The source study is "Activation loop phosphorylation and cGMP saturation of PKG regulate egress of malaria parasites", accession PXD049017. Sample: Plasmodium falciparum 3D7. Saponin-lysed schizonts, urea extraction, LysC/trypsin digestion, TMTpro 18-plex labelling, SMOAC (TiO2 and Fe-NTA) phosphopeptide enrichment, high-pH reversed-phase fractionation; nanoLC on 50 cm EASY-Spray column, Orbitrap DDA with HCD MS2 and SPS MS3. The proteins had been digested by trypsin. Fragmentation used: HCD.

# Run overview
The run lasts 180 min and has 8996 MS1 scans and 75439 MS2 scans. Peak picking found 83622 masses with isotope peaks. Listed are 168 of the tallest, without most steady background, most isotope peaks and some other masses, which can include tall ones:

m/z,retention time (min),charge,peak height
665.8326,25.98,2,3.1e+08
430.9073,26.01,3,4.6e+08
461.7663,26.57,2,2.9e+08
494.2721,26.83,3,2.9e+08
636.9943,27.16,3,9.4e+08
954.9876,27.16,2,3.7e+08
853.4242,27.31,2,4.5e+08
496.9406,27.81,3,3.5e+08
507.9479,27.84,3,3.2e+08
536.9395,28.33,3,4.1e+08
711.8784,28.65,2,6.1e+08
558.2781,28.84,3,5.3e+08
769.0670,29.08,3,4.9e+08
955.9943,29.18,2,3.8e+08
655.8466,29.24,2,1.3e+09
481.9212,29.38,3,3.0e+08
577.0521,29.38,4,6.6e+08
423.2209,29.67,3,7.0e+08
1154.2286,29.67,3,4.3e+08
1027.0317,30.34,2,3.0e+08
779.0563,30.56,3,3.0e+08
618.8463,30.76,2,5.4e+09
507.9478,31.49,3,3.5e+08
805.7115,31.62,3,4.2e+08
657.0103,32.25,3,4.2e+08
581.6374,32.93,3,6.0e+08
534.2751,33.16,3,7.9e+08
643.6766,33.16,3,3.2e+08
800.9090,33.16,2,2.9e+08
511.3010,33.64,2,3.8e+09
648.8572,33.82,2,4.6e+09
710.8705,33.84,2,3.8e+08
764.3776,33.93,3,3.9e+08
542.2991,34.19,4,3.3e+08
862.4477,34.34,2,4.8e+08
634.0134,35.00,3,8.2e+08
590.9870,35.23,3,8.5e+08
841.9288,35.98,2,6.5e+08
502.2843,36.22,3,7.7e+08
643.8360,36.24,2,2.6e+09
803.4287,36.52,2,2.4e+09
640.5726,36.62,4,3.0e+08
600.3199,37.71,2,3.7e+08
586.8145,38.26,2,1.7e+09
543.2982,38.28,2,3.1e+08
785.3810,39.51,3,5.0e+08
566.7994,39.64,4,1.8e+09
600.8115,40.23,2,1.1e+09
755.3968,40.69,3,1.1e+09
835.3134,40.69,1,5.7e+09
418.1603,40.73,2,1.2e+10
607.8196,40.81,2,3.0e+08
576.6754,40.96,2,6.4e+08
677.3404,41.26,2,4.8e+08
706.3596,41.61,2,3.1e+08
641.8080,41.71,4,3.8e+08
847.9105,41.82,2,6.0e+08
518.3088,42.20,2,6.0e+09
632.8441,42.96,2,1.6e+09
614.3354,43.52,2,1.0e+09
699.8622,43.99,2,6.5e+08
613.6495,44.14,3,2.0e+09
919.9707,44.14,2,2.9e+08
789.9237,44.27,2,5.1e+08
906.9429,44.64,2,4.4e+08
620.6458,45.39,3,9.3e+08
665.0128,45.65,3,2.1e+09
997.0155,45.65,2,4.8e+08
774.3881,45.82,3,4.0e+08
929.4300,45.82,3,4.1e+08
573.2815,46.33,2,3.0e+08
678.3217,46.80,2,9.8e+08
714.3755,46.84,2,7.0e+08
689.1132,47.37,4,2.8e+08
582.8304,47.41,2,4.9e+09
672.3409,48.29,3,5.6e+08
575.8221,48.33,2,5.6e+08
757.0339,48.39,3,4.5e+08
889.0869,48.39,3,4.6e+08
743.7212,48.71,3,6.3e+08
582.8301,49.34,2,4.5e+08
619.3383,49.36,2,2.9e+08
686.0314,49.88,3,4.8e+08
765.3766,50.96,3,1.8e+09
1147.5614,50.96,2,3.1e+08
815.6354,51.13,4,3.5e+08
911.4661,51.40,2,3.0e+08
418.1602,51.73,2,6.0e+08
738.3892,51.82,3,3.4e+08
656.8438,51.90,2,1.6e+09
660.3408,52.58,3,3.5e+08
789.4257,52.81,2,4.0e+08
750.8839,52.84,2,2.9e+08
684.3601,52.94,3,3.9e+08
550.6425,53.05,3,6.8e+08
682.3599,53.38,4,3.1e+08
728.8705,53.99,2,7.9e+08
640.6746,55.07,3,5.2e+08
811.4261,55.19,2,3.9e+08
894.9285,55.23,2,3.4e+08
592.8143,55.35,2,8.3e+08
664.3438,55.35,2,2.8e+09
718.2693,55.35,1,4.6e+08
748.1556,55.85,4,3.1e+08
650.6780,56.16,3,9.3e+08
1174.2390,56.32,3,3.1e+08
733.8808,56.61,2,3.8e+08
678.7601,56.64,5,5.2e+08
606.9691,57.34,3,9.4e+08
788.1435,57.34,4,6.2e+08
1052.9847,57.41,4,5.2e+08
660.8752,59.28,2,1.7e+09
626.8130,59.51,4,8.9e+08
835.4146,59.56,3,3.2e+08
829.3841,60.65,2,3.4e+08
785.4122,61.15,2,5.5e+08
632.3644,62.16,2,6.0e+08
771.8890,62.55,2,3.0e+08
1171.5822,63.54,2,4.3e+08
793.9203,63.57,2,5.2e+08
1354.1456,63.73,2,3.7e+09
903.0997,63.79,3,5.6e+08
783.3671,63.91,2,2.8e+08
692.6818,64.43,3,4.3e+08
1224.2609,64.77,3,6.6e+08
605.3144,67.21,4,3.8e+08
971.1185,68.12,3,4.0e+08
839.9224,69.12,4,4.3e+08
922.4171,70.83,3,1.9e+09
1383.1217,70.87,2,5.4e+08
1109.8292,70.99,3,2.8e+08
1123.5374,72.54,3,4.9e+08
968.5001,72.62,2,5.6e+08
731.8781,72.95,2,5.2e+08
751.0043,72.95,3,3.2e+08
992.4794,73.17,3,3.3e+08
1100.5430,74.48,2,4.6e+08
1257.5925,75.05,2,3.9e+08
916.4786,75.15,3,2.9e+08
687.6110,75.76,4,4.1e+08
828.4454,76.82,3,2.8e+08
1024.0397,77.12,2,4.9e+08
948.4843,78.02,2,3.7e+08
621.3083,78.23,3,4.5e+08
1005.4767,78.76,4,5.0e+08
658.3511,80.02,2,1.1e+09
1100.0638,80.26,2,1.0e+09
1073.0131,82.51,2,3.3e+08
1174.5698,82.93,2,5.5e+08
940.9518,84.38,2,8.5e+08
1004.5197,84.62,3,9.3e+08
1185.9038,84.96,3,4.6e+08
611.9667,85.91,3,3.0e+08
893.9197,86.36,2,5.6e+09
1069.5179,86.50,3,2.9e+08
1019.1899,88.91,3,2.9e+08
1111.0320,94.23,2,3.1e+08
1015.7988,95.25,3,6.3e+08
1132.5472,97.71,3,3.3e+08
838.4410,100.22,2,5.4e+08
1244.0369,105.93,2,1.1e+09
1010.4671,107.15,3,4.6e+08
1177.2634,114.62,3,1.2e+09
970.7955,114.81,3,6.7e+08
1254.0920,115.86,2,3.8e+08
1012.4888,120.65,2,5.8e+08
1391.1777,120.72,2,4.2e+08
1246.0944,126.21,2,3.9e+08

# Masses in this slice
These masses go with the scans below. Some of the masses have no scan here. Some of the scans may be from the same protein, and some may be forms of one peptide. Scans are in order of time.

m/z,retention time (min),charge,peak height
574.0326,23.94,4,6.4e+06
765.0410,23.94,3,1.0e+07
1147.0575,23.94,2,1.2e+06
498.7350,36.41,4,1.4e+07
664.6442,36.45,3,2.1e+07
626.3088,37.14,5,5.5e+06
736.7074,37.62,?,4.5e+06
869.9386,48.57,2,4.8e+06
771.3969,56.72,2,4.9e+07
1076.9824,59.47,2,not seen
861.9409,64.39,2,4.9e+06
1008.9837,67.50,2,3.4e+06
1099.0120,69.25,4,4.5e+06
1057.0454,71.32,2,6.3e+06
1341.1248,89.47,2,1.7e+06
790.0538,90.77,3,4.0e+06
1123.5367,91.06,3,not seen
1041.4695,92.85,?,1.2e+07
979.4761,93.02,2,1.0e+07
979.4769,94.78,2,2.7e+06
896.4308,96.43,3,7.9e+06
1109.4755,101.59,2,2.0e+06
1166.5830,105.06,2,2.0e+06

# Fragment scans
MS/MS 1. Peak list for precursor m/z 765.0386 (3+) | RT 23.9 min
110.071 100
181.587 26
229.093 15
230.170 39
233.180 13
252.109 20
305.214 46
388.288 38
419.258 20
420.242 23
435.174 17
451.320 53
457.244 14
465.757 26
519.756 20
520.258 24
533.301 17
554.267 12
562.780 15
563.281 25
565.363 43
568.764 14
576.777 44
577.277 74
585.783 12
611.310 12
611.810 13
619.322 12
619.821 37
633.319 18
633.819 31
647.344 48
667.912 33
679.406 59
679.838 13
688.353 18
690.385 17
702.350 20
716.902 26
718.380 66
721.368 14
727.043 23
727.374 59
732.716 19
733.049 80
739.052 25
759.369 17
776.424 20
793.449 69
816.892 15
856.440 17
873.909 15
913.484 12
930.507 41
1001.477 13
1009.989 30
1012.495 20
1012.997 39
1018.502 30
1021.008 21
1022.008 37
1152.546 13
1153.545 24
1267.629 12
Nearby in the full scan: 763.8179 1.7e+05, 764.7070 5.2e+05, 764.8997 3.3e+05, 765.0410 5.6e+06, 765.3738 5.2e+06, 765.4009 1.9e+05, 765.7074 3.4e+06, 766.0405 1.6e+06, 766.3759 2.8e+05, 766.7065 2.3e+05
Candidates:
1) [TMTpro]-NNNAHS[Phospho]NNIHNNNK[TMTpro] (99%)
Source protein: Calponin homology domain-containing protein, putative (PF3D7_1447800, Q8IKZ7)
Fragment assignments: 110.071 -> immonium H, 305.214 -> whole tag, 419.258 -> b1, 451.320 -> y1, 457.244 -> y5-NH3 2+, 465.757 -> y5 2+, 519.756 -> b7-H3PO4 2+, 520.258 -> b7-H3PO4 2+ iso1, 533.301 -> b2, 565.363 -> y2, 576.777 -> b8-H3PO4 2+, 633.319 -> b9-H3PO4 2+, 647.344 -> b3, 679.406 -> y3, 690.385 -> a4, 718.380 -> b4, 759.369 -> precursor-NH3 3+, 776.424 -> y4-NH3, 793.449 -> y4, 913.484 -> y5-NH3, 930.507 -> y5, 1152.546 -> b8-H3PO4

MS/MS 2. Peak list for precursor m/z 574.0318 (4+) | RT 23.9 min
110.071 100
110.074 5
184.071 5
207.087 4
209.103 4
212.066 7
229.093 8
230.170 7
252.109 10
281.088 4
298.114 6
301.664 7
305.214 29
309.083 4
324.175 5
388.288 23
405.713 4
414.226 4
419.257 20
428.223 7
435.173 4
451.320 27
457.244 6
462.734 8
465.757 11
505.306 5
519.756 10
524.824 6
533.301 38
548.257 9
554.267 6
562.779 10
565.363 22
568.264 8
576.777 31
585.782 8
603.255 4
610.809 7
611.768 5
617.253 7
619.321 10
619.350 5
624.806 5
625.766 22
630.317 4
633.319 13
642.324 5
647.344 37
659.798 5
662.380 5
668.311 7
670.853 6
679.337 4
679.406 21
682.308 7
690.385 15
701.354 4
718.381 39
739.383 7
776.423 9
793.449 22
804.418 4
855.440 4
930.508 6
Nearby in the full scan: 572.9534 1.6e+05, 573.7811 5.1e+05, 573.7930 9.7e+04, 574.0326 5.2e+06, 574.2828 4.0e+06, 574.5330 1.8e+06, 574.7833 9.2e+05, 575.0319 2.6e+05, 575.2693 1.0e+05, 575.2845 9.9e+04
Same neutral mass as scan 1, in a different charge state and at about the same time. Recurring here: that scan's b3, b4, y1, y2, y3, y4, y5 and y5 2+.
Candidates:
1) [TMTpro]-NNNAHS[Phospho]NNIHNNNK[TMTpro] (99%)
Source protein: Calponin homology domain-containing protein, putative (PF3D7_1447800, Q8IKZ7)
Fragment assignments: 110.071 -> immonium H, 209.103 -> internal-AH, 229.093 -> internal-NN, 252.109 -> internal-HN, 305.214 -> whole tag, 419.257 -> b1, 428.223 -> b5 2+, 451.320 -> y1, 457.244 -> y5-NH3 2+, 462.734 -> b6-H3PO4 2+, 465.757 -> y5 2+, 505.306 -> a2, 519.756 -> b7-H3PO4 2+, 533.301 -> b2, 565.363 -> y2, 576.777 -> b8-H3PO4 2+, 617.253 -> b8-NH3 2+, 619.350 -> a3, 625.766 -> b8 2+, 630.317 -> b3-NH3, 633.319 -> b9-H3PO4 2+, 647.344 -> b3, 662.380 -> y3-NH3, 670.853 -> y9-H3PO4 2+, 679.406 -> y3, 682.308 -> b9 2+, 690.385 -> a4, 701.354 -> b4-NH3, 718.381 -> b4, 739.383 -> y10-H3PO4 2+, 776.423 -> y4-NH3, 793.449 -> y4, 855.440 -> b5, 930.508 -> y5

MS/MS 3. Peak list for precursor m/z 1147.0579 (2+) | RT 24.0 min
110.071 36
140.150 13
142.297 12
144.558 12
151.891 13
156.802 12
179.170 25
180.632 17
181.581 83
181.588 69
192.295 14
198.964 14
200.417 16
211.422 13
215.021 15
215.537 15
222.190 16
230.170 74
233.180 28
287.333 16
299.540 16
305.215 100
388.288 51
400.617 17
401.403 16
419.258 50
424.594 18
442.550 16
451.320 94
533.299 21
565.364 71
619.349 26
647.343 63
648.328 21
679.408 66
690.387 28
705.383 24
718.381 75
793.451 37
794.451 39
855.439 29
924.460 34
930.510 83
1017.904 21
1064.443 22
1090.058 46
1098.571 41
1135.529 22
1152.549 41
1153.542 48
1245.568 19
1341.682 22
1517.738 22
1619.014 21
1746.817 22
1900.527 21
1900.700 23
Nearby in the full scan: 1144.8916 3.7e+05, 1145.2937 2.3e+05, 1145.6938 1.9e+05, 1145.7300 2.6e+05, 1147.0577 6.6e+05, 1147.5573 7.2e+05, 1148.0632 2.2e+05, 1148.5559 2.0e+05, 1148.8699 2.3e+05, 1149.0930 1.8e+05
Same neutral mass as scan 2, at another charge and at about the same time. The peaks in common include scan 2's b3, b4, b5, y1, y2, y3, y4 and y5.
Candidates:
1) [TMTpro]-NNNAHS[Phospho]NNIHNNNK[TMTpro] (99%)
Source protein: Calponin homology domain-containing protein, putative (PF3D7_1447800, Q8IKZ7)
Fragment assignments: 110.071 -> immonium H, 305.215 -> whole tag, 419.258 -> b1, 451.320 -> y1, 533.299 -> b2, 565.364 -> y2, 619.349 -> a3, 647.343 -> b3, 679.408 -> y3, 690.387 -> a4, 718.381 -> b4, 793.451 -> y4, 855.439 -> b5, 924.460 -> b6-H3PO4, 930.510 -> y5, 1152.549 -> b8-H3PO4, 1153.542 -> b8-H3PO4 iso1

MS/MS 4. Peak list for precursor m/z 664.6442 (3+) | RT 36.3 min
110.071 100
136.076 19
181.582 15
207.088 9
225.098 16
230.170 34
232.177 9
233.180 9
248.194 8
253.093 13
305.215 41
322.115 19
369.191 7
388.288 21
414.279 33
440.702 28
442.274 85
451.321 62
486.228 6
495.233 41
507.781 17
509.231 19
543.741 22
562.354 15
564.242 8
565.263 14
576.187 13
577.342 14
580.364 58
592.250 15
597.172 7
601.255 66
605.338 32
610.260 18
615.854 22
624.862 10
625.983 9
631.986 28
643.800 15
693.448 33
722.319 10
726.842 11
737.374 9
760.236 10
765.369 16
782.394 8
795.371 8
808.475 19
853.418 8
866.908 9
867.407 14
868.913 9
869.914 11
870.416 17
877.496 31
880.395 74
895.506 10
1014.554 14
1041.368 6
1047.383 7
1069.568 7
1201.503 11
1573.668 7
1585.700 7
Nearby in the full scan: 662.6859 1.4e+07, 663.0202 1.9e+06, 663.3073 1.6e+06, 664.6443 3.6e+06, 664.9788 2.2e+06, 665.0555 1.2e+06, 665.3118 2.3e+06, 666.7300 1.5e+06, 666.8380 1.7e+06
Candidates:
1) [TMTpro]-HYC[Carbamidomethyl]DHS[Phospho]DIEK[TMTpro] (99%)
Source protein: Formin 2 (PF3D7_1219000, Q8I5L7)
Fragment assignments: 110.071 -> immonium H, 136.076 -> immonium Y, 225.098 -> internal-DH-CO, 253.093 -> internal-DH, 305.215 -> whole tag, 414.279 -> a1, 440.702 -> b4 2+, 442.274 -> b1, 451.321 -> y1, 507.781 -> y6-H3PO4 2+, 509.231 -> b5 2+, 543.741 -> b6-H3PO4 2+, 562.354 -> y2-H2O, 576.187 -> internal-YC[Carbamidomethyl]DH, 577.342 -> a2, 580.364 -> y2, 601.255 -> b7-H3PO4 2+, 605.338 -> b2, 631.986 -> precursor-H3PO4 3+, 693.448 -> y3, 722.319 -> b9-H3PO4 2+, 726.842 -> y9-H3PO4 2+, 737.374 -> a3, 765.369 -> b3, 808.475 -> y4, 877.496 -> y5-H3PO4, 880.395 -> b4, 1014.554 -> y6-H3PO4, 1201.503 -> b7-H3PO4

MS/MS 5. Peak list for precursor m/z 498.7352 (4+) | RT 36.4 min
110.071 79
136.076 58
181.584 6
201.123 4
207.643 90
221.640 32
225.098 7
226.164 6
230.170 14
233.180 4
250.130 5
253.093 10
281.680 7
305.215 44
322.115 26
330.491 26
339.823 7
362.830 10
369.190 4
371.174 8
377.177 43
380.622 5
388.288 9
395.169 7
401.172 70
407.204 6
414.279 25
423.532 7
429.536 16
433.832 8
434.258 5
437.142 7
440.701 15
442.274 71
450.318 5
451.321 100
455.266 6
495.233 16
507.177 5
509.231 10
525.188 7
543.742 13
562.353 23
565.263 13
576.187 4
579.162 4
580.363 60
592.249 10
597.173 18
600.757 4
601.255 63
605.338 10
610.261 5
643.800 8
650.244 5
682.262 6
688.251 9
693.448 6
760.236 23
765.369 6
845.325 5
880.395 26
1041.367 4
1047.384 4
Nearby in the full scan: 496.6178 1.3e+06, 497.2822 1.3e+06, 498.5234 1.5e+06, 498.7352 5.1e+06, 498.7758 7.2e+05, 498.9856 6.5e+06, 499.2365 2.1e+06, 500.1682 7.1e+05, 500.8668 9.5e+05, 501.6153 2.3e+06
The same neutral mass as scan 4, at another charge and at about the same time. The peaks in common include scan 4's b2, b3, b4, b4 2+, b5 2+, y1, y2 and y3.
Candidates:
1) [TMTpro]-HYC[Carbamidomethyl]DHS[Phospho]DIEK[TMTpro] (99%)
Source protein: Formin 2 (PF3D7_1219000, Q8I5L7)
Fragment assignments: 110.071 -> immonium H, 136.076 -> immonium Y, 221.640 -> b1 2+, 225.098 -> internal-DH-CO, 226.164 -> y1 2+, 253.093 -> internal-DH, 281.680 -> y2-H2O 2+, 305.215 -> whole tag, 339.823 -> b5 3+, 414.279 -> a1, 433.832 -> b7 3+, 440.701 -> b4 2+, 442.274 -> b1, 451.321 -> y1, 509.231 -> b5 2+, 543.742 -> b6-H3PO4 2+, 562.353 -> y2-H2O, 576.187 -> internal-YC[Carbamidomethyl]DH, 580.363 -> y2, 601.255 -> b7-H3PO4 2+, 605.338 -> b2, 650.244 -> b7 2+, 693.448 -> y3, 765.369 -> b3, 880.395 -> b4

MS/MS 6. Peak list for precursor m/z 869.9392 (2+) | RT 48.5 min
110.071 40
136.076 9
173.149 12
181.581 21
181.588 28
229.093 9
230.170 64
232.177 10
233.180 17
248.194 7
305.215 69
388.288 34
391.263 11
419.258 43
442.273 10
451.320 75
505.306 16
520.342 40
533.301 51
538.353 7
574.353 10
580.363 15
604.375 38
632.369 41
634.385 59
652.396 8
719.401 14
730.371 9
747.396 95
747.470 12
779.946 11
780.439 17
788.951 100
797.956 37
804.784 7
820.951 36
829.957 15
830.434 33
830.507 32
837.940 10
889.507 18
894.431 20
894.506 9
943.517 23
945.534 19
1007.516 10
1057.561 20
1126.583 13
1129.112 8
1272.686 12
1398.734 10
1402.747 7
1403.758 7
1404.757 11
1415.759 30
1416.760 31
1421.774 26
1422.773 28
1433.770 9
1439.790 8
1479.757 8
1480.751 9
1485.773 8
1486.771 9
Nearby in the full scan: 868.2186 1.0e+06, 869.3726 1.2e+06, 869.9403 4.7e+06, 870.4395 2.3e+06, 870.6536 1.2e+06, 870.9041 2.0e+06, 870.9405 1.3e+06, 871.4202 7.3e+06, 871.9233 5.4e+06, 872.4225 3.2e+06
Candidates:
1) [TMTpro]-NNVDM[Oxidation]INS[Phospho]K[TMTpro] (99%)
Source protein: Calponin homology domain-containing protein, putative (PF3D7_1447800, Q8IKZ7)
Fragment assignments: 305.215 -> whole tag, 391.263 -> a1, 419.258 -> b1, 451.320 -> y1, 505.306 -> a2, 520.342 -> y2-H3PO4, 533.301 -> b2, 604.375 -> a3, 632.369 -> b3, 634.385 -> y3-H3PO4, 719.401 -> a4, 730.371 -> b4-NH3, 747.396 -> b4, 747.470 -> y4-H3PO4, 820.951 -> precursor-H3PO4 2+, 830.434 -> b5-CH4SO, 837.940 -> precursor-CH4SO 2+, 894.431 -> b5, 894.506 -> y5-H3PO4, 943.517 -> b6-CH4SO, 1007.516 -> b6, 1057.561 -> b7-CH4SO

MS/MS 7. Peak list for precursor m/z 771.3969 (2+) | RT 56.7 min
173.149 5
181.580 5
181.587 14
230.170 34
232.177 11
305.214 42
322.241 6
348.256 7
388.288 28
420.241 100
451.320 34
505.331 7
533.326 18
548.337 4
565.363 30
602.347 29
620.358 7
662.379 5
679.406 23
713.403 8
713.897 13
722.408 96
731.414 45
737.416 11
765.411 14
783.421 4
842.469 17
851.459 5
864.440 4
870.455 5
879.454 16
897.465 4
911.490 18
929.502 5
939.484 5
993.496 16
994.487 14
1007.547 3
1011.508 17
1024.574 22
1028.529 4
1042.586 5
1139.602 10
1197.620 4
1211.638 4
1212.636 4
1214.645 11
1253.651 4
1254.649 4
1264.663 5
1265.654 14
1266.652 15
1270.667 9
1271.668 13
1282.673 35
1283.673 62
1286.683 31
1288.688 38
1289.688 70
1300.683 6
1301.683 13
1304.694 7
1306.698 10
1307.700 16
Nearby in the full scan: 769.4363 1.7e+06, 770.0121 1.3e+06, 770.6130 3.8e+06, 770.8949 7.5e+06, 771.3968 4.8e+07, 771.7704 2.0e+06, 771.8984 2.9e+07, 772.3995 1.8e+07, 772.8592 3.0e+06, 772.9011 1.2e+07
Candidates:
1) [TMTpro]-DIS[Phospho]YNNK[TMTpro] (90%)
2) [TMTpro]-DLS[Phospho]YNNK[TMTpro] (5%)
Source protein: Formin 2 (PF3D7_1219000, Q8I5L7)
Fragment assignments (first sequence): 305.214 -> whole tag, 420.241 -> b1, 451.320 -> y1, 505.331 -> a2, 533.326 -> b2, 548.337 -> y2-NH3, 565.363 -> y2, 602.347 -> b3-H3PO4, 662.379 -> y3-NH3, 679.406 -> y3, 722.408 -> precursor-H3PO4 2+, 765.411 -> b4-H3PO4, 842.469 -> y4, 879.454 -> b5-H3PO4, 911.490 -> y5-H3PO4, 993.496 -> b6-H3PO4, 1024.574 -> y6-H3PO4

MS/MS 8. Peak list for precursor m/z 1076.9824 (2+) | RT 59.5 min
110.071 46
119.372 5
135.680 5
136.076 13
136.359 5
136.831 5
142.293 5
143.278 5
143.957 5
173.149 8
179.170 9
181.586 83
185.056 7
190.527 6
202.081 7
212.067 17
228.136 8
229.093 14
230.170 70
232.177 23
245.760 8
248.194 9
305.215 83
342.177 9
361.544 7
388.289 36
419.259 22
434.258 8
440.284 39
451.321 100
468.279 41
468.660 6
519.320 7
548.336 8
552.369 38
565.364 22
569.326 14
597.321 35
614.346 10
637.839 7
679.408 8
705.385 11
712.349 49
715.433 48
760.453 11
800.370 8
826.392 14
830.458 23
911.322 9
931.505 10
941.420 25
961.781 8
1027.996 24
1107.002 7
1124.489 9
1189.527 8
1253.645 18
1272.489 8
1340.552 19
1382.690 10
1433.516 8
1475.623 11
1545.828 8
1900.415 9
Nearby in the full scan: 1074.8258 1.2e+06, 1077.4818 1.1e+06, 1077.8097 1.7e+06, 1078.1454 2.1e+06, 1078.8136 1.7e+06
Candidates:
1) [TMTpro]-YEDNDS[Phospho]NTDYTK[TMTpro] (99%)
Source protein: Calponin homology domain-containing protein, putative (PF3D7_1447800, Q8IKZ7)
Fragment assignments: 136.076 -> immonium Y, 305.215 -> whole tag, 440.284 -> a1, 451.321 -> y1, 468.279 -> b1, 552.369 -> y2, 569.326 -> a2, 597.321 -> b2, 712.349 -> b3, 715.433 -> y3, 826.392 -> b4, 830.458 -> y4, 931.505 -> y5, 941.420 -> b5, 1027.996 -> precursor-H3PO4 2+, 1124.489 -> b7-H3PO4, 1340.552 -> b9-H3PO4

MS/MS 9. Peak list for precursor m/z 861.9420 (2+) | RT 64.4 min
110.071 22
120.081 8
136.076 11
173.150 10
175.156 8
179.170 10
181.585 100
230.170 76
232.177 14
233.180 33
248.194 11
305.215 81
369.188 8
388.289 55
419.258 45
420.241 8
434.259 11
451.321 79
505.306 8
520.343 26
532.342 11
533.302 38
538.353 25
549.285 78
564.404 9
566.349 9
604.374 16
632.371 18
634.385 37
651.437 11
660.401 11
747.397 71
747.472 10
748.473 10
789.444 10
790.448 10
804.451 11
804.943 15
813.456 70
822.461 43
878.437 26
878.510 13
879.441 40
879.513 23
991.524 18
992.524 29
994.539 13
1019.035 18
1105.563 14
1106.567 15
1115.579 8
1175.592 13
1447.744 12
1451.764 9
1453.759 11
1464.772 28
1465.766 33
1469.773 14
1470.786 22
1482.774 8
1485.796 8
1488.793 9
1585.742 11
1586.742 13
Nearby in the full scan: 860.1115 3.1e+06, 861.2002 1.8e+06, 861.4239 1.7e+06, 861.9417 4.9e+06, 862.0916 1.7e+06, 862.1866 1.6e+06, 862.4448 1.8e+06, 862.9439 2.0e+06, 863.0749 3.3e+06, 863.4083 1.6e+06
Relative to scan 6, the neutral mass is about 15.99 Da lighter. Recurring here: that scan's b1, b2, b3, b4 and y1. Moved by the same mass: scan 6's b5 to 878.437, b6 to 991.524.
Candidates:
1) [TMTpro]-NNVDMINS[Phospho]K[TMTpro] (99%)
Source protein: Calponin homology domain-containing protein, putative (PF3D7_1447800, Q8IKZ7)
Fragment assignments: 305.215 -> whole tag, 419.258 -> b1, 451.321 -> y1, 505.306 -> a2, 520.343 -> y2-H3PO4, 533.302 -> b2, 604.374 -> a3, 632.371 -> b3, 634.385 -> y3-H3PO4, 747.397 -> b4, 747.472 -> y4-H3PO4, 878.437 -> b5, 878.510 -> y5-H3PO4, 991.524 -> b6, 1105.563 -> b7, 1106.567 -> b7 iso1

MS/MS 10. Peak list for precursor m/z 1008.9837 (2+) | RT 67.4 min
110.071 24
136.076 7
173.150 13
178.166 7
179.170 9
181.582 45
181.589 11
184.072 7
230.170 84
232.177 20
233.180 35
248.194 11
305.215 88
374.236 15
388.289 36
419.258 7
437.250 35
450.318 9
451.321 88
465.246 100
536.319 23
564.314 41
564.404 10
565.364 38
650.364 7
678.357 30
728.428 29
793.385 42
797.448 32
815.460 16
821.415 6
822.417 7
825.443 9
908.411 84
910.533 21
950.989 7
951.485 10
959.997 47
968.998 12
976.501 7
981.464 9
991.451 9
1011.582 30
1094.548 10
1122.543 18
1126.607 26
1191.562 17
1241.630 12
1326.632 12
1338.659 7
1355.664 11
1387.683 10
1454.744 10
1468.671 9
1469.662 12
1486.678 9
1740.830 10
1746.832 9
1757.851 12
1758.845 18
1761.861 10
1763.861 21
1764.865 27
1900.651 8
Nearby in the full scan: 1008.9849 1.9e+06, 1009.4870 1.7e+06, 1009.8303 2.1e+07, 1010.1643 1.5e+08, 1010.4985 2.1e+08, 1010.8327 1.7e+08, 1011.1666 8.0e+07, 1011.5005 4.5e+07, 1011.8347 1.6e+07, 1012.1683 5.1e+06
Candidates:
1) [TMTpro]-C[Carbamidomethyl]VNDDTIS[Phospho]YNK[TMTpro] (95%)
Source protein: Calponin homology domain-containing protein, putative (PF3D7_1447800, Q8IKZ7)
Fragment assignments: 136.076 -> immonium Y, 305.215 -> whole tag, 437.250 -> a1, 451.321 -> y1, 465.246 -> b1, 536.319 -> a2, 564.314 -> b2, 565.364 -> y2, 650.364 -> a3, 678.357 -> b3, 728.428 -> y3, 793.385 -> b4, 797.448 -> y4-H3PO4, 908.411 -> b5, 910.533 -> y5-H3PO4, 959.997 -> precursor-H3PO4 2+, 991.451 -> b6-H2O, 1011.582 -> y6-H3PO4, 1094.548 -> a7, 1122.543 -> b7, 1126.607 -> y7-H3PO4, 1191.562 -> b8-H3PO4, 1241.630 -> y8-H3PO4, 1454.744 -> y10-H3PO4, 1468.671 -> b10-H3PO4, 1469.662 -> b10-H3PO4 iso1

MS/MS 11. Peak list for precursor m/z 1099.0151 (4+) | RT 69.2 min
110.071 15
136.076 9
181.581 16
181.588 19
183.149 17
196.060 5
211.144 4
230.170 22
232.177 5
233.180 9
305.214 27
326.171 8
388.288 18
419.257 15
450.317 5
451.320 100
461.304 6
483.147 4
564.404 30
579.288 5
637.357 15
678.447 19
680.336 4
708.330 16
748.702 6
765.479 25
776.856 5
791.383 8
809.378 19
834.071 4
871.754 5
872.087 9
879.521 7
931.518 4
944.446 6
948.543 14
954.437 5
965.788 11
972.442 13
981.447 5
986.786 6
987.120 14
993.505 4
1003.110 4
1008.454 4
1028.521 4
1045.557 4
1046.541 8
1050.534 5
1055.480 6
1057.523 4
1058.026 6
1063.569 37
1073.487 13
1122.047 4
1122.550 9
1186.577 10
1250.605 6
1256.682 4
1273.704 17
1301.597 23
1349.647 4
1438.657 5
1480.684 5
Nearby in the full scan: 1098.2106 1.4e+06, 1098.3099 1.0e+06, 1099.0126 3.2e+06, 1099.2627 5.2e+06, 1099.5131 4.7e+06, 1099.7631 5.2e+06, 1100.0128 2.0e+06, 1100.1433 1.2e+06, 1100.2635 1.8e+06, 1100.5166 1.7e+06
Candidates:
1) [TMTpro]-NC[Carbamidomethyl]ETYTIDHNK[TMTpro]EEQQNM[Oxidation]M[Oxidation]DPIDS[Phospho]NSNIK[TMTpro] (99%)
Source protein: Calponin homology domain-containing protein, putative (PF3D7_1447800, Q8IKZ7)
Fragment assignments: 110.071 -> immonium H, 136.076 -> immonium Y, 183.149 -> internal-PI-CO, 211.144 -> internal-PI, 305.214 -> whole tag, 326.171 -> internal-DPI, 419.257 -> b1, 451.320 -> y1, 564.404 -> y2, 579.288 -> b2, 637.357 -> y9-H3PO4 2+, 678.447 -> y3, 680.336 -> a3, 708.330 -> b3, 765.479 -> y4, 776.856 -> b10 2+, 809.378 -> b4, 871.754 -> b16 3+, 872.087 -> b16 3+ iso1, 879.521 -> y5, 944.446 -> a5, 948.543 -> y6-H3PO4, 954.437 -> b5-H2O, 972.442 -> b5, 1055.480 -> b6-H2O, 1057.523 -> b12 2+, 1058.026 -> b12 2+ iso1, 1063.569 -> y7-H3PO4, 1073.487 -> b6, 1122.047 -> b13 2+, 1122.550 -> b13 2+ iso1, 1186.577 -> b7, 1273.704 -> y9-H3PO4, 1301.597 -> b8, 1438.657 -> b9

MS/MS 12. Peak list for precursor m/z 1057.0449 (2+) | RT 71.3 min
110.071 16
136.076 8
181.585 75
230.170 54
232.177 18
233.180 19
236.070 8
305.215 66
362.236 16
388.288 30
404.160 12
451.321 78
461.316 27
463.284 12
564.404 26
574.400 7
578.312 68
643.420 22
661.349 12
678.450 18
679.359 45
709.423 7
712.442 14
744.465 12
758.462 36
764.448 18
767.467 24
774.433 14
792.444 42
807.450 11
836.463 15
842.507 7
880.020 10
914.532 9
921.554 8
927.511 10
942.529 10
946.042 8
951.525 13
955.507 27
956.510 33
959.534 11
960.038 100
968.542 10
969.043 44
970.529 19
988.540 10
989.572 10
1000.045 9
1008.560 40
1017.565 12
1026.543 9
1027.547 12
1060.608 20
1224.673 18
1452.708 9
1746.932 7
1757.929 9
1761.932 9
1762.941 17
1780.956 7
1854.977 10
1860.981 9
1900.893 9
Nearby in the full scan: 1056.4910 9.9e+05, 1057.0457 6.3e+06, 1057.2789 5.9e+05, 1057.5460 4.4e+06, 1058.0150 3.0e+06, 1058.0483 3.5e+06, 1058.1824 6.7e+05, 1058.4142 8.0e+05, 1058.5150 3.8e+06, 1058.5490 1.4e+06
Candidates:
1) [TMTpro]-GTDTIYAS[Phospho]NQNLK[TMTpro] (99%)
Source protein: Formin 2 (PF3D7_1219000, Q8I5L7)
Fragment assignments: 136.076 -> immonium Y, 305.215 -> whole tag, 362.236 -> b1, 451.321 -> y1, 463.284 -> b2, 564.404 -> y2, 578.312 -> b3, 661.349 -> b4-H2O, 678.450 -> y3, 679.359 -> b4, 764.448 -> a5, 774.433 -> b5-H2O, 792.444 -> b5, 927.511 -> a6, 955.507 -> b6, 989.572 -> y6-H3PO4, 1026.543 -> b7, 1060.608 -> y7-H3PO4

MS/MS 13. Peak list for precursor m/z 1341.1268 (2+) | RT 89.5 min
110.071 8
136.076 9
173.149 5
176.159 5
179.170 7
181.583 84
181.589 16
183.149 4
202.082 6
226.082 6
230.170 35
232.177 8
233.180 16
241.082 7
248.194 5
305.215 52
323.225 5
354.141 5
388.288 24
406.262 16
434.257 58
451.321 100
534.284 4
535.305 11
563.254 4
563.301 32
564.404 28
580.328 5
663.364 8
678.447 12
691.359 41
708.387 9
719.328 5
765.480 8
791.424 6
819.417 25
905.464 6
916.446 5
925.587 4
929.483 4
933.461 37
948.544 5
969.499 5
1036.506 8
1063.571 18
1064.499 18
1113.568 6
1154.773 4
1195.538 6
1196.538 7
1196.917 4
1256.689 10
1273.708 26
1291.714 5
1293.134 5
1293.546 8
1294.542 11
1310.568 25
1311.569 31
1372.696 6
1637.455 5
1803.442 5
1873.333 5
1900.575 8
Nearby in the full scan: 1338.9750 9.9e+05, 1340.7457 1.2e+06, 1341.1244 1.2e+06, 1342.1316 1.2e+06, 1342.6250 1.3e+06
Against scan 11, the neutral mass is about 1711.79 Da lighter. The peaks in common include that scan's y1, y2, y3 and y4.
Candidates:
1) [TMTpro]-EEQQNMMDPIDS[Phospho]NSNIK[TMTpro] (95%)
Source protein: Calponin homology domain-containing protein, putative (PF3D7_1447800, Q8IKZ7)
Fragment assignments: 202.082 -> internal-NS, 305.215 -> whole tag, 406.262 -> a1, 434.257 -> b1, 451.321 -> y1, 535.305 -> a2, 563.301 -> b2, 564.404 -> y2, 663.364 -> a3, 678.447 -> y3, 691.359 -> b3, 765.480 -> y4, 791.424 -> a4, 819.417 -> b4, 905.464 -> a5, 933.461 -> b5, 948.544 -> y6-H3PO4, 1036.506 -> a6, 1063.571 -> y7-H3PO4, 1064.499 -> b6, 1195.538 -> b7, 1196.538 -> b7 iso1, 1273.708 -> y9-H3PO4, 1293.546 -> b8-NH3, 1294.542 -> b8-NH3 iso1, 1310.568 -> b8, 1311.569 -> b8 iso1

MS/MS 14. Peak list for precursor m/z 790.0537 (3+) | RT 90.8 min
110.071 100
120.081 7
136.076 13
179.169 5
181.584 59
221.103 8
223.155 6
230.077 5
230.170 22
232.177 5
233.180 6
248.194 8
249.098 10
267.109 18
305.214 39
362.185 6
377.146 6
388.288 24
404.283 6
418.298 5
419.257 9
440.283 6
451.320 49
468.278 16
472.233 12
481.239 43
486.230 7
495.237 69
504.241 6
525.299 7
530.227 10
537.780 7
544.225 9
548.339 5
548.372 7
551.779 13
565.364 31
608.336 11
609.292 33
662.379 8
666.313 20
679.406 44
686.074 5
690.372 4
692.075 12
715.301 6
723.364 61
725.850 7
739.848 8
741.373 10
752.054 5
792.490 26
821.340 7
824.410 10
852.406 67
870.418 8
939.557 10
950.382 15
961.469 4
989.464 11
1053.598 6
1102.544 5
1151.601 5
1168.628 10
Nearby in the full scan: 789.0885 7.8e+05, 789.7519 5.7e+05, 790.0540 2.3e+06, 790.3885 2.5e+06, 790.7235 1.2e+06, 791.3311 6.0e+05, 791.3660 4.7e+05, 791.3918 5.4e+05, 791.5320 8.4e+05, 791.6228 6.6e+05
Candidates:
1) [TMTpro]-YGT[Phospho]DEHIDNFLNNK[TMTpro] (99%)
Source protein: Calponin homology domain-containing protein, putative (PF3D7_1447800, Q8IKZ7)
Fragment assignments: 110.071 -> immonium H, 120.081 -> immonium F, 136.076 -> immonium Y, 230.077 -> internal-DN, 249.098 -> internal-EH-H2O, 267.109 -> internal-EH, 305.214 -> whole tag, 377.146 -> internal-DNF, 440.283 -> a1, 451.320 -> y1, 468.278 -> b1, 495.237 -> b6-H3PO4 2+, 525.299 -> b2, 544.225 -> b6 2+, 548.339 -> y2-NH3, 551.779 -> b7-H3PO4 2+, 565.364 -> y2, 608.336 -> b3-H3PO4, 609.292 -> b8-H3PO4 2+, 662.379 -> y3-NH3, 666.313 -> b9-H3PO4 2+, 679.406 -> y3, 715.301 -> b9 2+, 723.364 -> b4-H3PO4, 739.848 -> b10-H3PO4 2+, 792.490 -> y4, 821.340 -> b4, 852.406 -> b5-H3PO4, 939.557 -> y5, 950.382 -> b5, 989.464 -> b6-H3PO4, 1053.598 -> y6, 1102.544 -> b7-H3PO4, 1151.601 -> y7-NH3, 1168.628 -> y7

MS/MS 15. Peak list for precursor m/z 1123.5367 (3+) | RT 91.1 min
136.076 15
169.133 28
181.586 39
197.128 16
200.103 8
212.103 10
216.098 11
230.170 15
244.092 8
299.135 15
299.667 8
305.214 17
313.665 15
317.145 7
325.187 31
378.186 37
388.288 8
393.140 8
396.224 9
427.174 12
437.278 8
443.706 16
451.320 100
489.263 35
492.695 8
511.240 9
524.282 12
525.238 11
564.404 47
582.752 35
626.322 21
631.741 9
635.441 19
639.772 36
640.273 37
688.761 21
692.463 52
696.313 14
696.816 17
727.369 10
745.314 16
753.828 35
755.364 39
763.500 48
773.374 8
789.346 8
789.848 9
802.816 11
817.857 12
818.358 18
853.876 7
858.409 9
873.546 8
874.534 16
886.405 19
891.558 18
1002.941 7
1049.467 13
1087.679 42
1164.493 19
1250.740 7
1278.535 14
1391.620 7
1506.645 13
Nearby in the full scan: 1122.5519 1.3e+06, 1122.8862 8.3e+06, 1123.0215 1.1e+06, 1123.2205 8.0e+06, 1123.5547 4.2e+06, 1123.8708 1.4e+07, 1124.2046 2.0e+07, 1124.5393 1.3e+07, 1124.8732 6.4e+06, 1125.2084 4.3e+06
Candidates:
1) [TMTpro]-MTNS[Phospho]Y[Phospho]VTDLDDSFC[Carbamidomethyl]VLC[Carbamidomethyl]K[TMTpro]K[TMTpro] (25%)
2) [TMTpro]-MT[Phospho]NSY[Phospho]VTDLDDSFC[Carbamidomethyl]VLC[Carbamidomethyl]K[TMTpro]K[TMTpro] (20%)
3) [TMTpro]-MTNS[Phospho]YVT[Phospho]DLDDSFC[Carbamidomethyl]VLC[Carbamidomethyl]K[TMTpro]K[TMTpro] (20%)
4) [TMTpro]-MT[Phospho]NSYVT[Phospho]DLDDSFC[Carbamidomethyl]VLC[Carbamidomethyl]K[TMTpro]K[TMTpro] (15%)
Source protein: Importin subunit beta, putative (PF3D7_0815200, Q8IAY9), if the peptide is right
Fragment assignments (first sequence): 136.076 -> immonium Y, 305.214 -> whole tag, 451.320 -> y1, 818.358 -> b4, 1278.535 -> b8-H3PO4, 1391.620 -> b9-H3PO4, 1506.645 -> b10-H3PO4

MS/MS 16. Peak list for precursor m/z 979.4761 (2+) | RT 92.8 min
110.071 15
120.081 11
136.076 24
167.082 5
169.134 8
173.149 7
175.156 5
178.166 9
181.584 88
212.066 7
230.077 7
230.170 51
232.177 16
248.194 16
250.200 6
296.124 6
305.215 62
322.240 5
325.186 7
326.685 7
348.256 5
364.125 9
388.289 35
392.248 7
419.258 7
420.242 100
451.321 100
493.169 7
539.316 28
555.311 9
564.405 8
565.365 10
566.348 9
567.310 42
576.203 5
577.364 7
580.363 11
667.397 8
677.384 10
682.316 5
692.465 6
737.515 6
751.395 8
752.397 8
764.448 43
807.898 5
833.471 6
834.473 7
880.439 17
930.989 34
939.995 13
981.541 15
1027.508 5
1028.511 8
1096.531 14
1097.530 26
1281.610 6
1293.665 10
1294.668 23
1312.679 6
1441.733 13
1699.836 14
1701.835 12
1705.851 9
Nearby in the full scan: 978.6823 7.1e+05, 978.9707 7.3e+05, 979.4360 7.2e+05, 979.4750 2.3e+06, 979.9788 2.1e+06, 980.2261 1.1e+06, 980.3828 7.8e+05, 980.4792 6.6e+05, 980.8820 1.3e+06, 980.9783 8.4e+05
Candidates:
1) [TMTpro]-DFPSEFS[Phospho]PSEK[TMTpro] (99%)
Source protein: Formin 2 (PF3D7_1219000, Q8I5L7)
Fragment assignments: 120.081 -> immonium F, 305.215 -> whole tag, 392.248 -> a1, 420.242 -> b1, 451.321 -> y1, 539.316 -> a2, 567.310 -> b2, 580.363 -> y2, 667.397 -> y3, 751.395 -> b4, 764.448 -> y4, 833.471 -> y5-H3PO4, 880.439 -> b5, 1027.508 -> b6, 1096.531 -> b7-H3PO4, 1293.665 -> y9-H3PO4

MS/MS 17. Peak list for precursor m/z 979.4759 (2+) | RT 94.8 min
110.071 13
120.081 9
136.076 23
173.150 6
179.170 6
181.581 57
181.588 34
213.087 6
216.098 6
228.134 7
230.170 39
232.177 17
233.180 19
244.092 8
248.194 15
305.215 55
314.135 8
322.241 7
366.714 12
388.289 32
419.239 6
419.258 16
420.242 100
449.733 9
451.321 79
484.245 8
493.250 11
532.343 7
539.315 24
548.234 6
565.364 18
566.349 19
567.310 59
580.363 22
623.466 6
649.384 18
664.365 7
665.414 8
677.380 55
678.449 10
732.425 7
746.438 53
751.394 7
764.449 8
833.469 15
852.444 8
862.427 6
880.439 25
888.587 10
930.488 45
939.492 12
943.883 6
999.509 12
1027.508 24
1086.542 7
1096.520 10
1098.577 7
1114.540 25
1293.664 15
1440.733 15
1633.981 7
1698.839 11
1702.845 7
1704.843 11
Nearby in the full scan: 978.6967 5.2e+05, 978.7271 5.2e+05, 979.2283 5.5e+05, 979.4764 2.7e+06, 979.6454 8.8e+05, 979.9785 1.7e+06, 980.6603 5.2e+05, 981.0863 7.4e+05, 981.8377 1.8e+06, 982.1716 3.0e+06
Same precursor as scan 16, but 2 min later. A modification may sit on another residue here, which would move the fragments between the two sites. The peaks in common include scan 16's b1, b2, b4, b5, b6, y1 and y2.
Candidates:
1) [TMTpro]-DFPSEFSPS[Phospho]EK[TMTpro] (98%)
Source protein: Formin 2 (PF3D7_1219000, Q8I5L7)
Fragment assignments: 120.081 -> immonium F, 305.215 -> whole tag, 314.135 -> internal-PSE, 420.242 -> b1, 451.321 -> y1, 539.315 -> a2, 548.234 -> internal-PSEFS, 567.310 -> b2, 580.363 -> y2, 649.384 -> y3-H3PO4, 664.365 -> b3, 746.438 -> y4-H3PO4, 751.394 -> b4, 833.469 -> y5-H3PO4, 852.444 -> a5, 862.427 -> b5-H2O, 880.439 -> b5, 930.488 -> precursor-H3PO4 2+, 999.509 -> a6, 1027.508 -> b6, 1086.542 -> a7, 1096.520 -> b7-H2O, 1114.540 -> b7, 1293.664 -> y9-H3PO4, 1440.733 -> y10-H3PO4

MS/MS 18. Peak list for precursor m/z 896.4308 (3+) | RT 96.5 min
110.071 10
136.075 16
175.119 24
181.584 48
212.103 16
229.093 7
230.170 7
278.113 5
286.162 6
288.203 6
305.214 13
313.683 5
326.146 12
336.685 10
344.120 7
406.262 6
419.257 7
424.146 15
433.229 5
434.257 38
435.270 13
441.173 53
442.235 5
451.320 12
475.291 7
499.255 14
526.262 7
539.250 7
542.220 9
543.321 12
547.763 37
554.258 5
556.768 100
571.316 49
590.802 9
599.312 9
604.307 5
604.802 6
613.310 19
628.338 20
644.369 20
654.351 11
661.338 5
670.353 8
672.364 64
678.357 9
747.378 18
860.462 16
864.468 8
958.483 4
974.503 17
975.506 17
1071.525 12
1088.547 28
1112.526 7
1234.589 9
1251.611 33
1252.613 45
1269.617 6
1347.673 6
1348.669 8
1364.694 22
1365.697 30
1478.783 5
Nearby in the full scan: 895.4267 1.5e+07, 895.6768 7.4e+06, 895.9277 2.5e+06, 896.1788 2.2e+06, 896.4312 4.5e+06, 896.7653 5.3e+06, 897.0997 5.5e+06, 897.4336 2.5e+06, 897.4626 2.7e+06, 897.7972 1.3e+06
Candidates:
1) [TMTpro]-EHTPNNDILYNNIS[Phospho]NEFIR (99%)
Source protein: Calponin homology domain-containing protein, putative (PF3D7_1447800, Q8IKZ7)
Fragment assignments: 110.071 -> immonium H, 136.075 -> immonium Y, 175.119 -> y1, 212.103 -> internal-PN, 229.093 -> internal-NN, 278.113 -> internal-YN, 286.162 -> b2 2+, 288.203 -> y2, 305.214 -> whole tag, 326.146 -> internal-PNN, 336.685 -> b3 2+, 344.120 -> internal-NND, 406.262 -> a1, 433.229 -> b5-H2O 2+, 434.257 -> b1, 435.270 -> y3, 441.173 -> internal-PNND, 442.235 -> b5 2+, 499.255 -> b6 2+, 543.321 -> a2, 547.763 -> b7-H2O 2+, 554.258 -> internal-PNNDI, 556.768 -> b7 2+, 571.316 -> b2, 604.307 -> b8-H2O 2+, 604.802 -> b8-NH3 2+, 613.310 -> b8 2+, 644.369 -> a3, 654.351 -> b3-H2O, 672.364 -> b3, 678.357 -> y5, 747.378 -> y6-H3PO4, 860.462 -> y7-H3PO4, 974.503 -> y8-H3PO4, 975.506 -> y8-H3PO4 iso1, 1088.547 -> y9-H3PO4, 1112.526 -> b7, 1251.611 -> y10-H3PO4, 1252.613 -> y10-H3PO4 iso1, 1364.694 -> y11-H3PO4, 1365.697 -> y11-H3PO4 iso1

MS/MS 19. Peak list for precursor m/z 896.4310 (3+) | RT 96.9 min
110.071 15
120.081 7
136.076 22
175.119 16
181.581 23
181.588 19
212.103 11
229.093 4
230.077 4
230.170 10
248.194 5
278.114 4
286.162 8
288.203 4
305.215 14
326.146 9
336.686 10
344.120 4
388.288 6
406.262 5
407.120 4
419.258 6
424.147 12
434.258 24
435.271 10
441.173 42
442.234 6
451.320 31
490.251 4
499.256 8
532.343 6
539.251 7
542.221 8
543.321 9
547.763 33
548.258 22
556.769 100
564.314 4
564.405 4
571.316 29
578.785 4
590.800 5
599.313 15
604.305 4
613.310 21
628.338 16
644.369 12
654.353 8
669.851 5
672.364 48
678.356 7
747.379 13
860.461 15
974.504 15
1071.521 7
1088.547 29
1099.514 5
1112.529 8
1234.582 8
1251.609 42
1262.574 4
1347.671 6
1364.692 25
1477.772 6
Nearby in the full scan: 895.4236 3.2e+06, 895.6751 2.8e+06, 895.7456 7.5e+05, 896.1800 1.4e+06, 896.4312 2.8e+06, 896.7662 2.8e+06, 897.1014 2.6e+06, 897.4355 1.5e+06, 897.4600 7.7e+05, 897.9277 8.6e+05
The same precursor as scan 18 and at about the same time. Recurring here: that scan's b6 2+, b7, b7 2+, b8 2+, y1, y2, y3 and y5.
Candidates:
1) [TMTpro]-EHTPNNDILYNNIS[Phospho]NEFIR (99%)
Source protein: Calponin homology domain-containing protein, putative (PF3D7_1447800, Q8IKZ7)
Fragment assignments: 110.071 -> immonium H, 120.081 -> immonium F, 136.076 -> immonium Y, 175.119 -> y1, 212.103 -> internal-PN, 229.093 -> internal-NN, 230.077 -> internal-ND, 278.114 -> internal-YN, 286.162 -> b2 2+, 288.203 -> y2, 305.215 -> whole tag, 326.146 -> internal-PNN, 336.686 -> b3 2+, 344.120 -> internal-NND, 406.262 -> a1, 434.258 -> b1, 435.271 -> y3, 441.173 -> internal-PNND, 442.234 -> b5 2+, 490.251 -> b6-H2O 2+, 499.256 -> b6 2+, 543.321 -> a2, 547.763 -> b7-H2O 2+, 548.258 -> b7-NH3 2+, 556.769 -> b7 2+, 564.314 -> y4, 571.316 -> b2, 604.305 -> b8-H2O 2+, 613.310 -> b8 2+, 644.369 -> a3, 654.353 -> b3-H2O, 669.851 -> b9 2+, 672.364 -> b3, 678.356 -> y5, 747.379 -> y6-H3PO4, 860.461 -> y7-H3PO4, 974.504 -> y8-H3PO4, 1088.547 -> y9-H3PO4, 1112.529 -> b7, 1251.609 -> y10-H3PO4, 1364.692 -> y11-H3PO4, 1477.772 -> y12-H3PO4

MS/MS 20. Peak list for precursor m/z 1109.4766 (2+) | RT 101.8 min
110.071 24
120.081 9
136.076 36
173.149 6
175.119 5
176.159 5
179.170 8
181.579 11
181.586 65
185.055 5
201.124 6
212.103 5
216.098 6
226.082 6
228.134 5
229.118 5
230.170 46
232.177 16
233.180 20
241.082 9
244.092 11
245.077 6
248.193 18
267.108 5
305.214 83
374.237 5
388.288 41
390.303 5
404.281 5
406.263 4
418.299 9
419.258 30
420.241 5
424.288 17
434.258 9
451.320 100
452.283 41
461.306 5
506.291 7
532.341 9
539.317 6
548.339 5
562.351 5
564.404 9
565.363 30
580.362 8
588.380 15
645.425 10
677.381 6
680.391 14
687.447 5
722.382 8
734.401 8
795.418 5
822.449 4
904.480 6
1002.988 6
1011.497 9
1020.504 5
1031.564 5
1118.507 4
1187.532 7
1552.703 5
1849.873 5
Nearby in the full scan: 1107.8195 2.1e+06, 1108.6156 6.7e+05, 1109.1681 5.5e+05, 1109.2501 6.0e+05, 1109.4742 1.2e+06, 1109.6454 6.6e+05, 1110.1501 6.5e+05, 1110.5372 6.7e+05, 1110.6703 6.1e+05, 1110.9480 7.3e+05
Candidates:
1) [TMTpro]-FSS[Phospho]NIS[Phospho]C[Carbamidomethyl]YDDNK[TMTpro] (98%)
Source protein: Calponin homology domain-containing protein, putative (PF3D7_1447800, Q8IKZ7)
Fragment assignments: 120.081 -> immonium F, 136.076 -> immonium Y, 305.214 -> whole tag, 424.288 -> a1, 451.320 -> y1, 452.283 -> b1, 539.317 -> b2, 548.339 -> y2-NH3, 565.363 -> y2, 680.391 -> y3, 722.382 -> b4-H3PO4, 795.418 -> y4, 1118.507 -> y6, 1187.532 -> y7-H3PO4

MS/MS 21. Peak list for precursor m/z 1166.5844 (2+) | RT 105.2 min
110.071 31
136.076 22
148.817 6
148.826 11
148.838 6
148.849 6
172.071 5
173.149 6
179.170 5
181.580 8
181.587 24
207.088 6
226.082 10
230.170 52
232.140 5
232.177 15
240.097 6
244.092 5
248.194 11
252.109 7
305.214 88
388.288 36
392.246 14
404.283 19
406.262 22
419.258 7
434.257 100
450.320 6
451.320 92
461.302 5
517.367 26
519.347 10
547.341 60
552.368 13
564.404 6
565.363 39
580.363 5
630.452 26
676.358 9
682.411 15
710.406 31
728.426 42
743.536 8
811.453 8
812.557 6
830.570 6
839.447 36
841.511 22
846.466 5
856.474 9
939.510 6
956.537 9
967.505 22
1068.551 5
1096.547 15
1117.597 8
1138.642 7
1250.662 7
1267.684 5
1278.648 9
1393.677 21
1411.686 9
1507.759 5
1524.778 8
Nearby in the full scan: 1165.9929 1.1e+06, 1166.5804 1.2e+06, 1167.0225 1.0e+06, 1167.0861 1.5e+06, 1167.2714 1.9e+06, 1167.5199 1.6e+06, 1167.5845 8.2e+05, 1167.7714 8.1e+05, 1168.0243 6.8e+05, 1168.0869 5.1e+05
Candidates:
1) [TMTpro]-ELYEQES[Phospho]LDIYNK[TMTpro] (99%)
Source protein: Formin 2 (PF3D7_1219000, Q8I5L7)
Fragment assignments: 136.076 -> immonium Y, 305.214 -> whole tag, 406.262 -> a1, 434.257 -> b1, 451.320 -> y1, 519.347 -> a2, 547.341 -> b2, 565.363 -> y2, 682.411 -> a3, 710.406 -> b3, 728.426 -> y3, 811.453 -> a4, 839.447 -> b4, 841.511 -> y4, 939.510 -> y5-NH3, 956.537 -> y5, 967.505 -> b5, 1068.551 -> a6, 1096.547 -> b6, 1117.597 -> precursor-H3PO4 2+, 1138.642 -> y7-H3PO4, 1267.684 -> y8-H3PO4, 1278.648 -> b8-H3PO4, 1393.677 -> b9-H3PO4, 1524.778 -> y10-H3PO4

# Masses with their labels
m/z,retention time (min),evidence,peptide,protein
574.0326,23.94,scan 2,[TMTpro]-NNNAHS[Phospho]NNIHNNNK[TMTpro],"Calponin homology domain-containing protein, putative (Q8IKZ7)"
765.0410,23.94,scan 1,[TMTpro]-NNNAHS[Phospho]NNIHNNNK[TMTpro],"Calponin homology domain-containing protein, putative (Q8IKZ7)"
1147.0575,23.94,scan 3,[TMTpro]-NNNAHS[Phospho]NNIHNNNK[TMTpro],"Calponin homology domain-containing protein, putative (Q8IKZ7)"
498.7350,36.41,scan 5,[TMTpro]-HYC[Carbamidomethyl]DHS[Phospho]DIEK[TMTpro],Formin 2 (Q8I5L7)
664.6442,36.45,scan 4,[TMTpro]-HYC[Carbamidomethyl]DHS[Phospho]DIEK[TMTpro],Formin 2 (Q8I5L7)
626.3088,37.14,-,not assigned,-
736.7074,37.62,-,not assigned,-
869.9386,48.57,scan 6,[TMTpro]-NNVDM[Oxidation]INS[Phospho]K[TMTpro],"Calponin homology domain-containing protein, putative (Q8IKZ7)"
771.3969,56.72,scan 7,[TMTpro]-DIS[Phospho]YNNK[TMTpro],Formin 2 (Q8I5L7)
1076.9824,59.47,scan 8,[TMTpro]-YEDNDS[Phospho]NTDYTK[TMTpro],"Calponin homology domain-containing protein, putative (Q8IKZ7)"
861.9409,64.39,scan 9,[TMTpro]-NNVDMINS[Phospho]K[TMTpro],"Calponin homology domain-containing protein, putative (Q8IKZ7)"
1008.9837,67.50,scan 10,[TMTpro]-C[Carbamidomethyl]VNDDTIS[Phospho]YNK[TMTpro],"Calponin homology domain-containing protein, putative (Q8IKZ7)"
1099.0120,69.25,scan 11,[TMTpro]-NC[Carbamidomethyl]ETYTIDHNK[TMTpro]EEQQNM[Oxidation]M[Oxidation]DPIDS[Phospho]NSNIK[TMTpro],"Calponin homology domain-containing protein, putative (Q8IKZ7)"
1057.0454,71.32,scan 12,[TMTpro]-GTDTIYAS[Phospho]NQNLK[TMTpro],Formin 2 (Q8I5L7)
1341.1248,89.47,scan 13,[TMTpro]-EEQQNMMDPIDS[Phospho]NSNIK[TMTpro],"Calponin homology domain-containing protein, putative (Q8IKZ7)"
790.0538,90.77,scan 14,[TMTpro]-YGT[Phospho]DEHIDNFLNNK[TMTpro],"Calponin homology domain-containing protein, putative (Q8IKZ7)"
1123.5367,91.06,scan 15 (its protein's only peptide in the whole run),[TMTpro]-MTNS[Phospho]Y[Phospho]VTDLDDSFC[Carbamidomethyl]VLC[Carbamidomethyl]K[TMTpro]K[TMTpro] (only a guess),"Importin subunit beta, putative (Q8IAY9), if the peptide is right (rests on one peptide)"
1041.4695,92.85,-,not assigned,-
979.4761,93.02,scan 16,[TMTpro]-DFPSEFS[Phospho]PSEK[TMTpro],Formin 2 (Q8I5L7)
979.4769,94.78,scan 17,[TMTpro]-DFPSEFSPS[Phospho]EK[TMTpro],Formin 2 (Q8I5L7)
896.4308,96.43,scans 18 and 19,[TMTpro]-EHTPNNDILYNNIS[Phospho]NEFIR,"Calponin homology domain-containing protein, putative (Q8IKZ7)"
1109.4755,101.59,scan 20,[TMTpro]-FSS[Phospho]NIS[Phospho]C[Carbamidomethyl]YDDNK[TMTpro],"Calponin homology domain-containing protein, putative (Q8IKZ7)"
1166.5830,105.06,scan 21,[TMTpro]-ELYEQES[Phospho]LDIYNK[TMTpro],Formin 2 (Q8I5L7)

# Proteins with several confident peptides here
- Scans 1, 2, 3, 6, 8, 9, 10, 11, 13, 14, 18, 19 and 20: 9 peptides of Calponin homology domain-containing protein, putative (PF3D7_1447800, Q8IKZ7). These scans cover residues 302-329, 385-395, 410-421, 492-500, 739-752, 853-871, 1262-1273 and 1721-1734 of its 1986 residues.
- Scans 4, 5, 7, 12, 16, 17 and 21: 5 peptides of Formin 2 (PF3D7_1219000, Q8I5L7). These scans cover residues 727-739, 941-947, 1369-1379, 1601-1610 and 1656-1668 of its 2974 residues.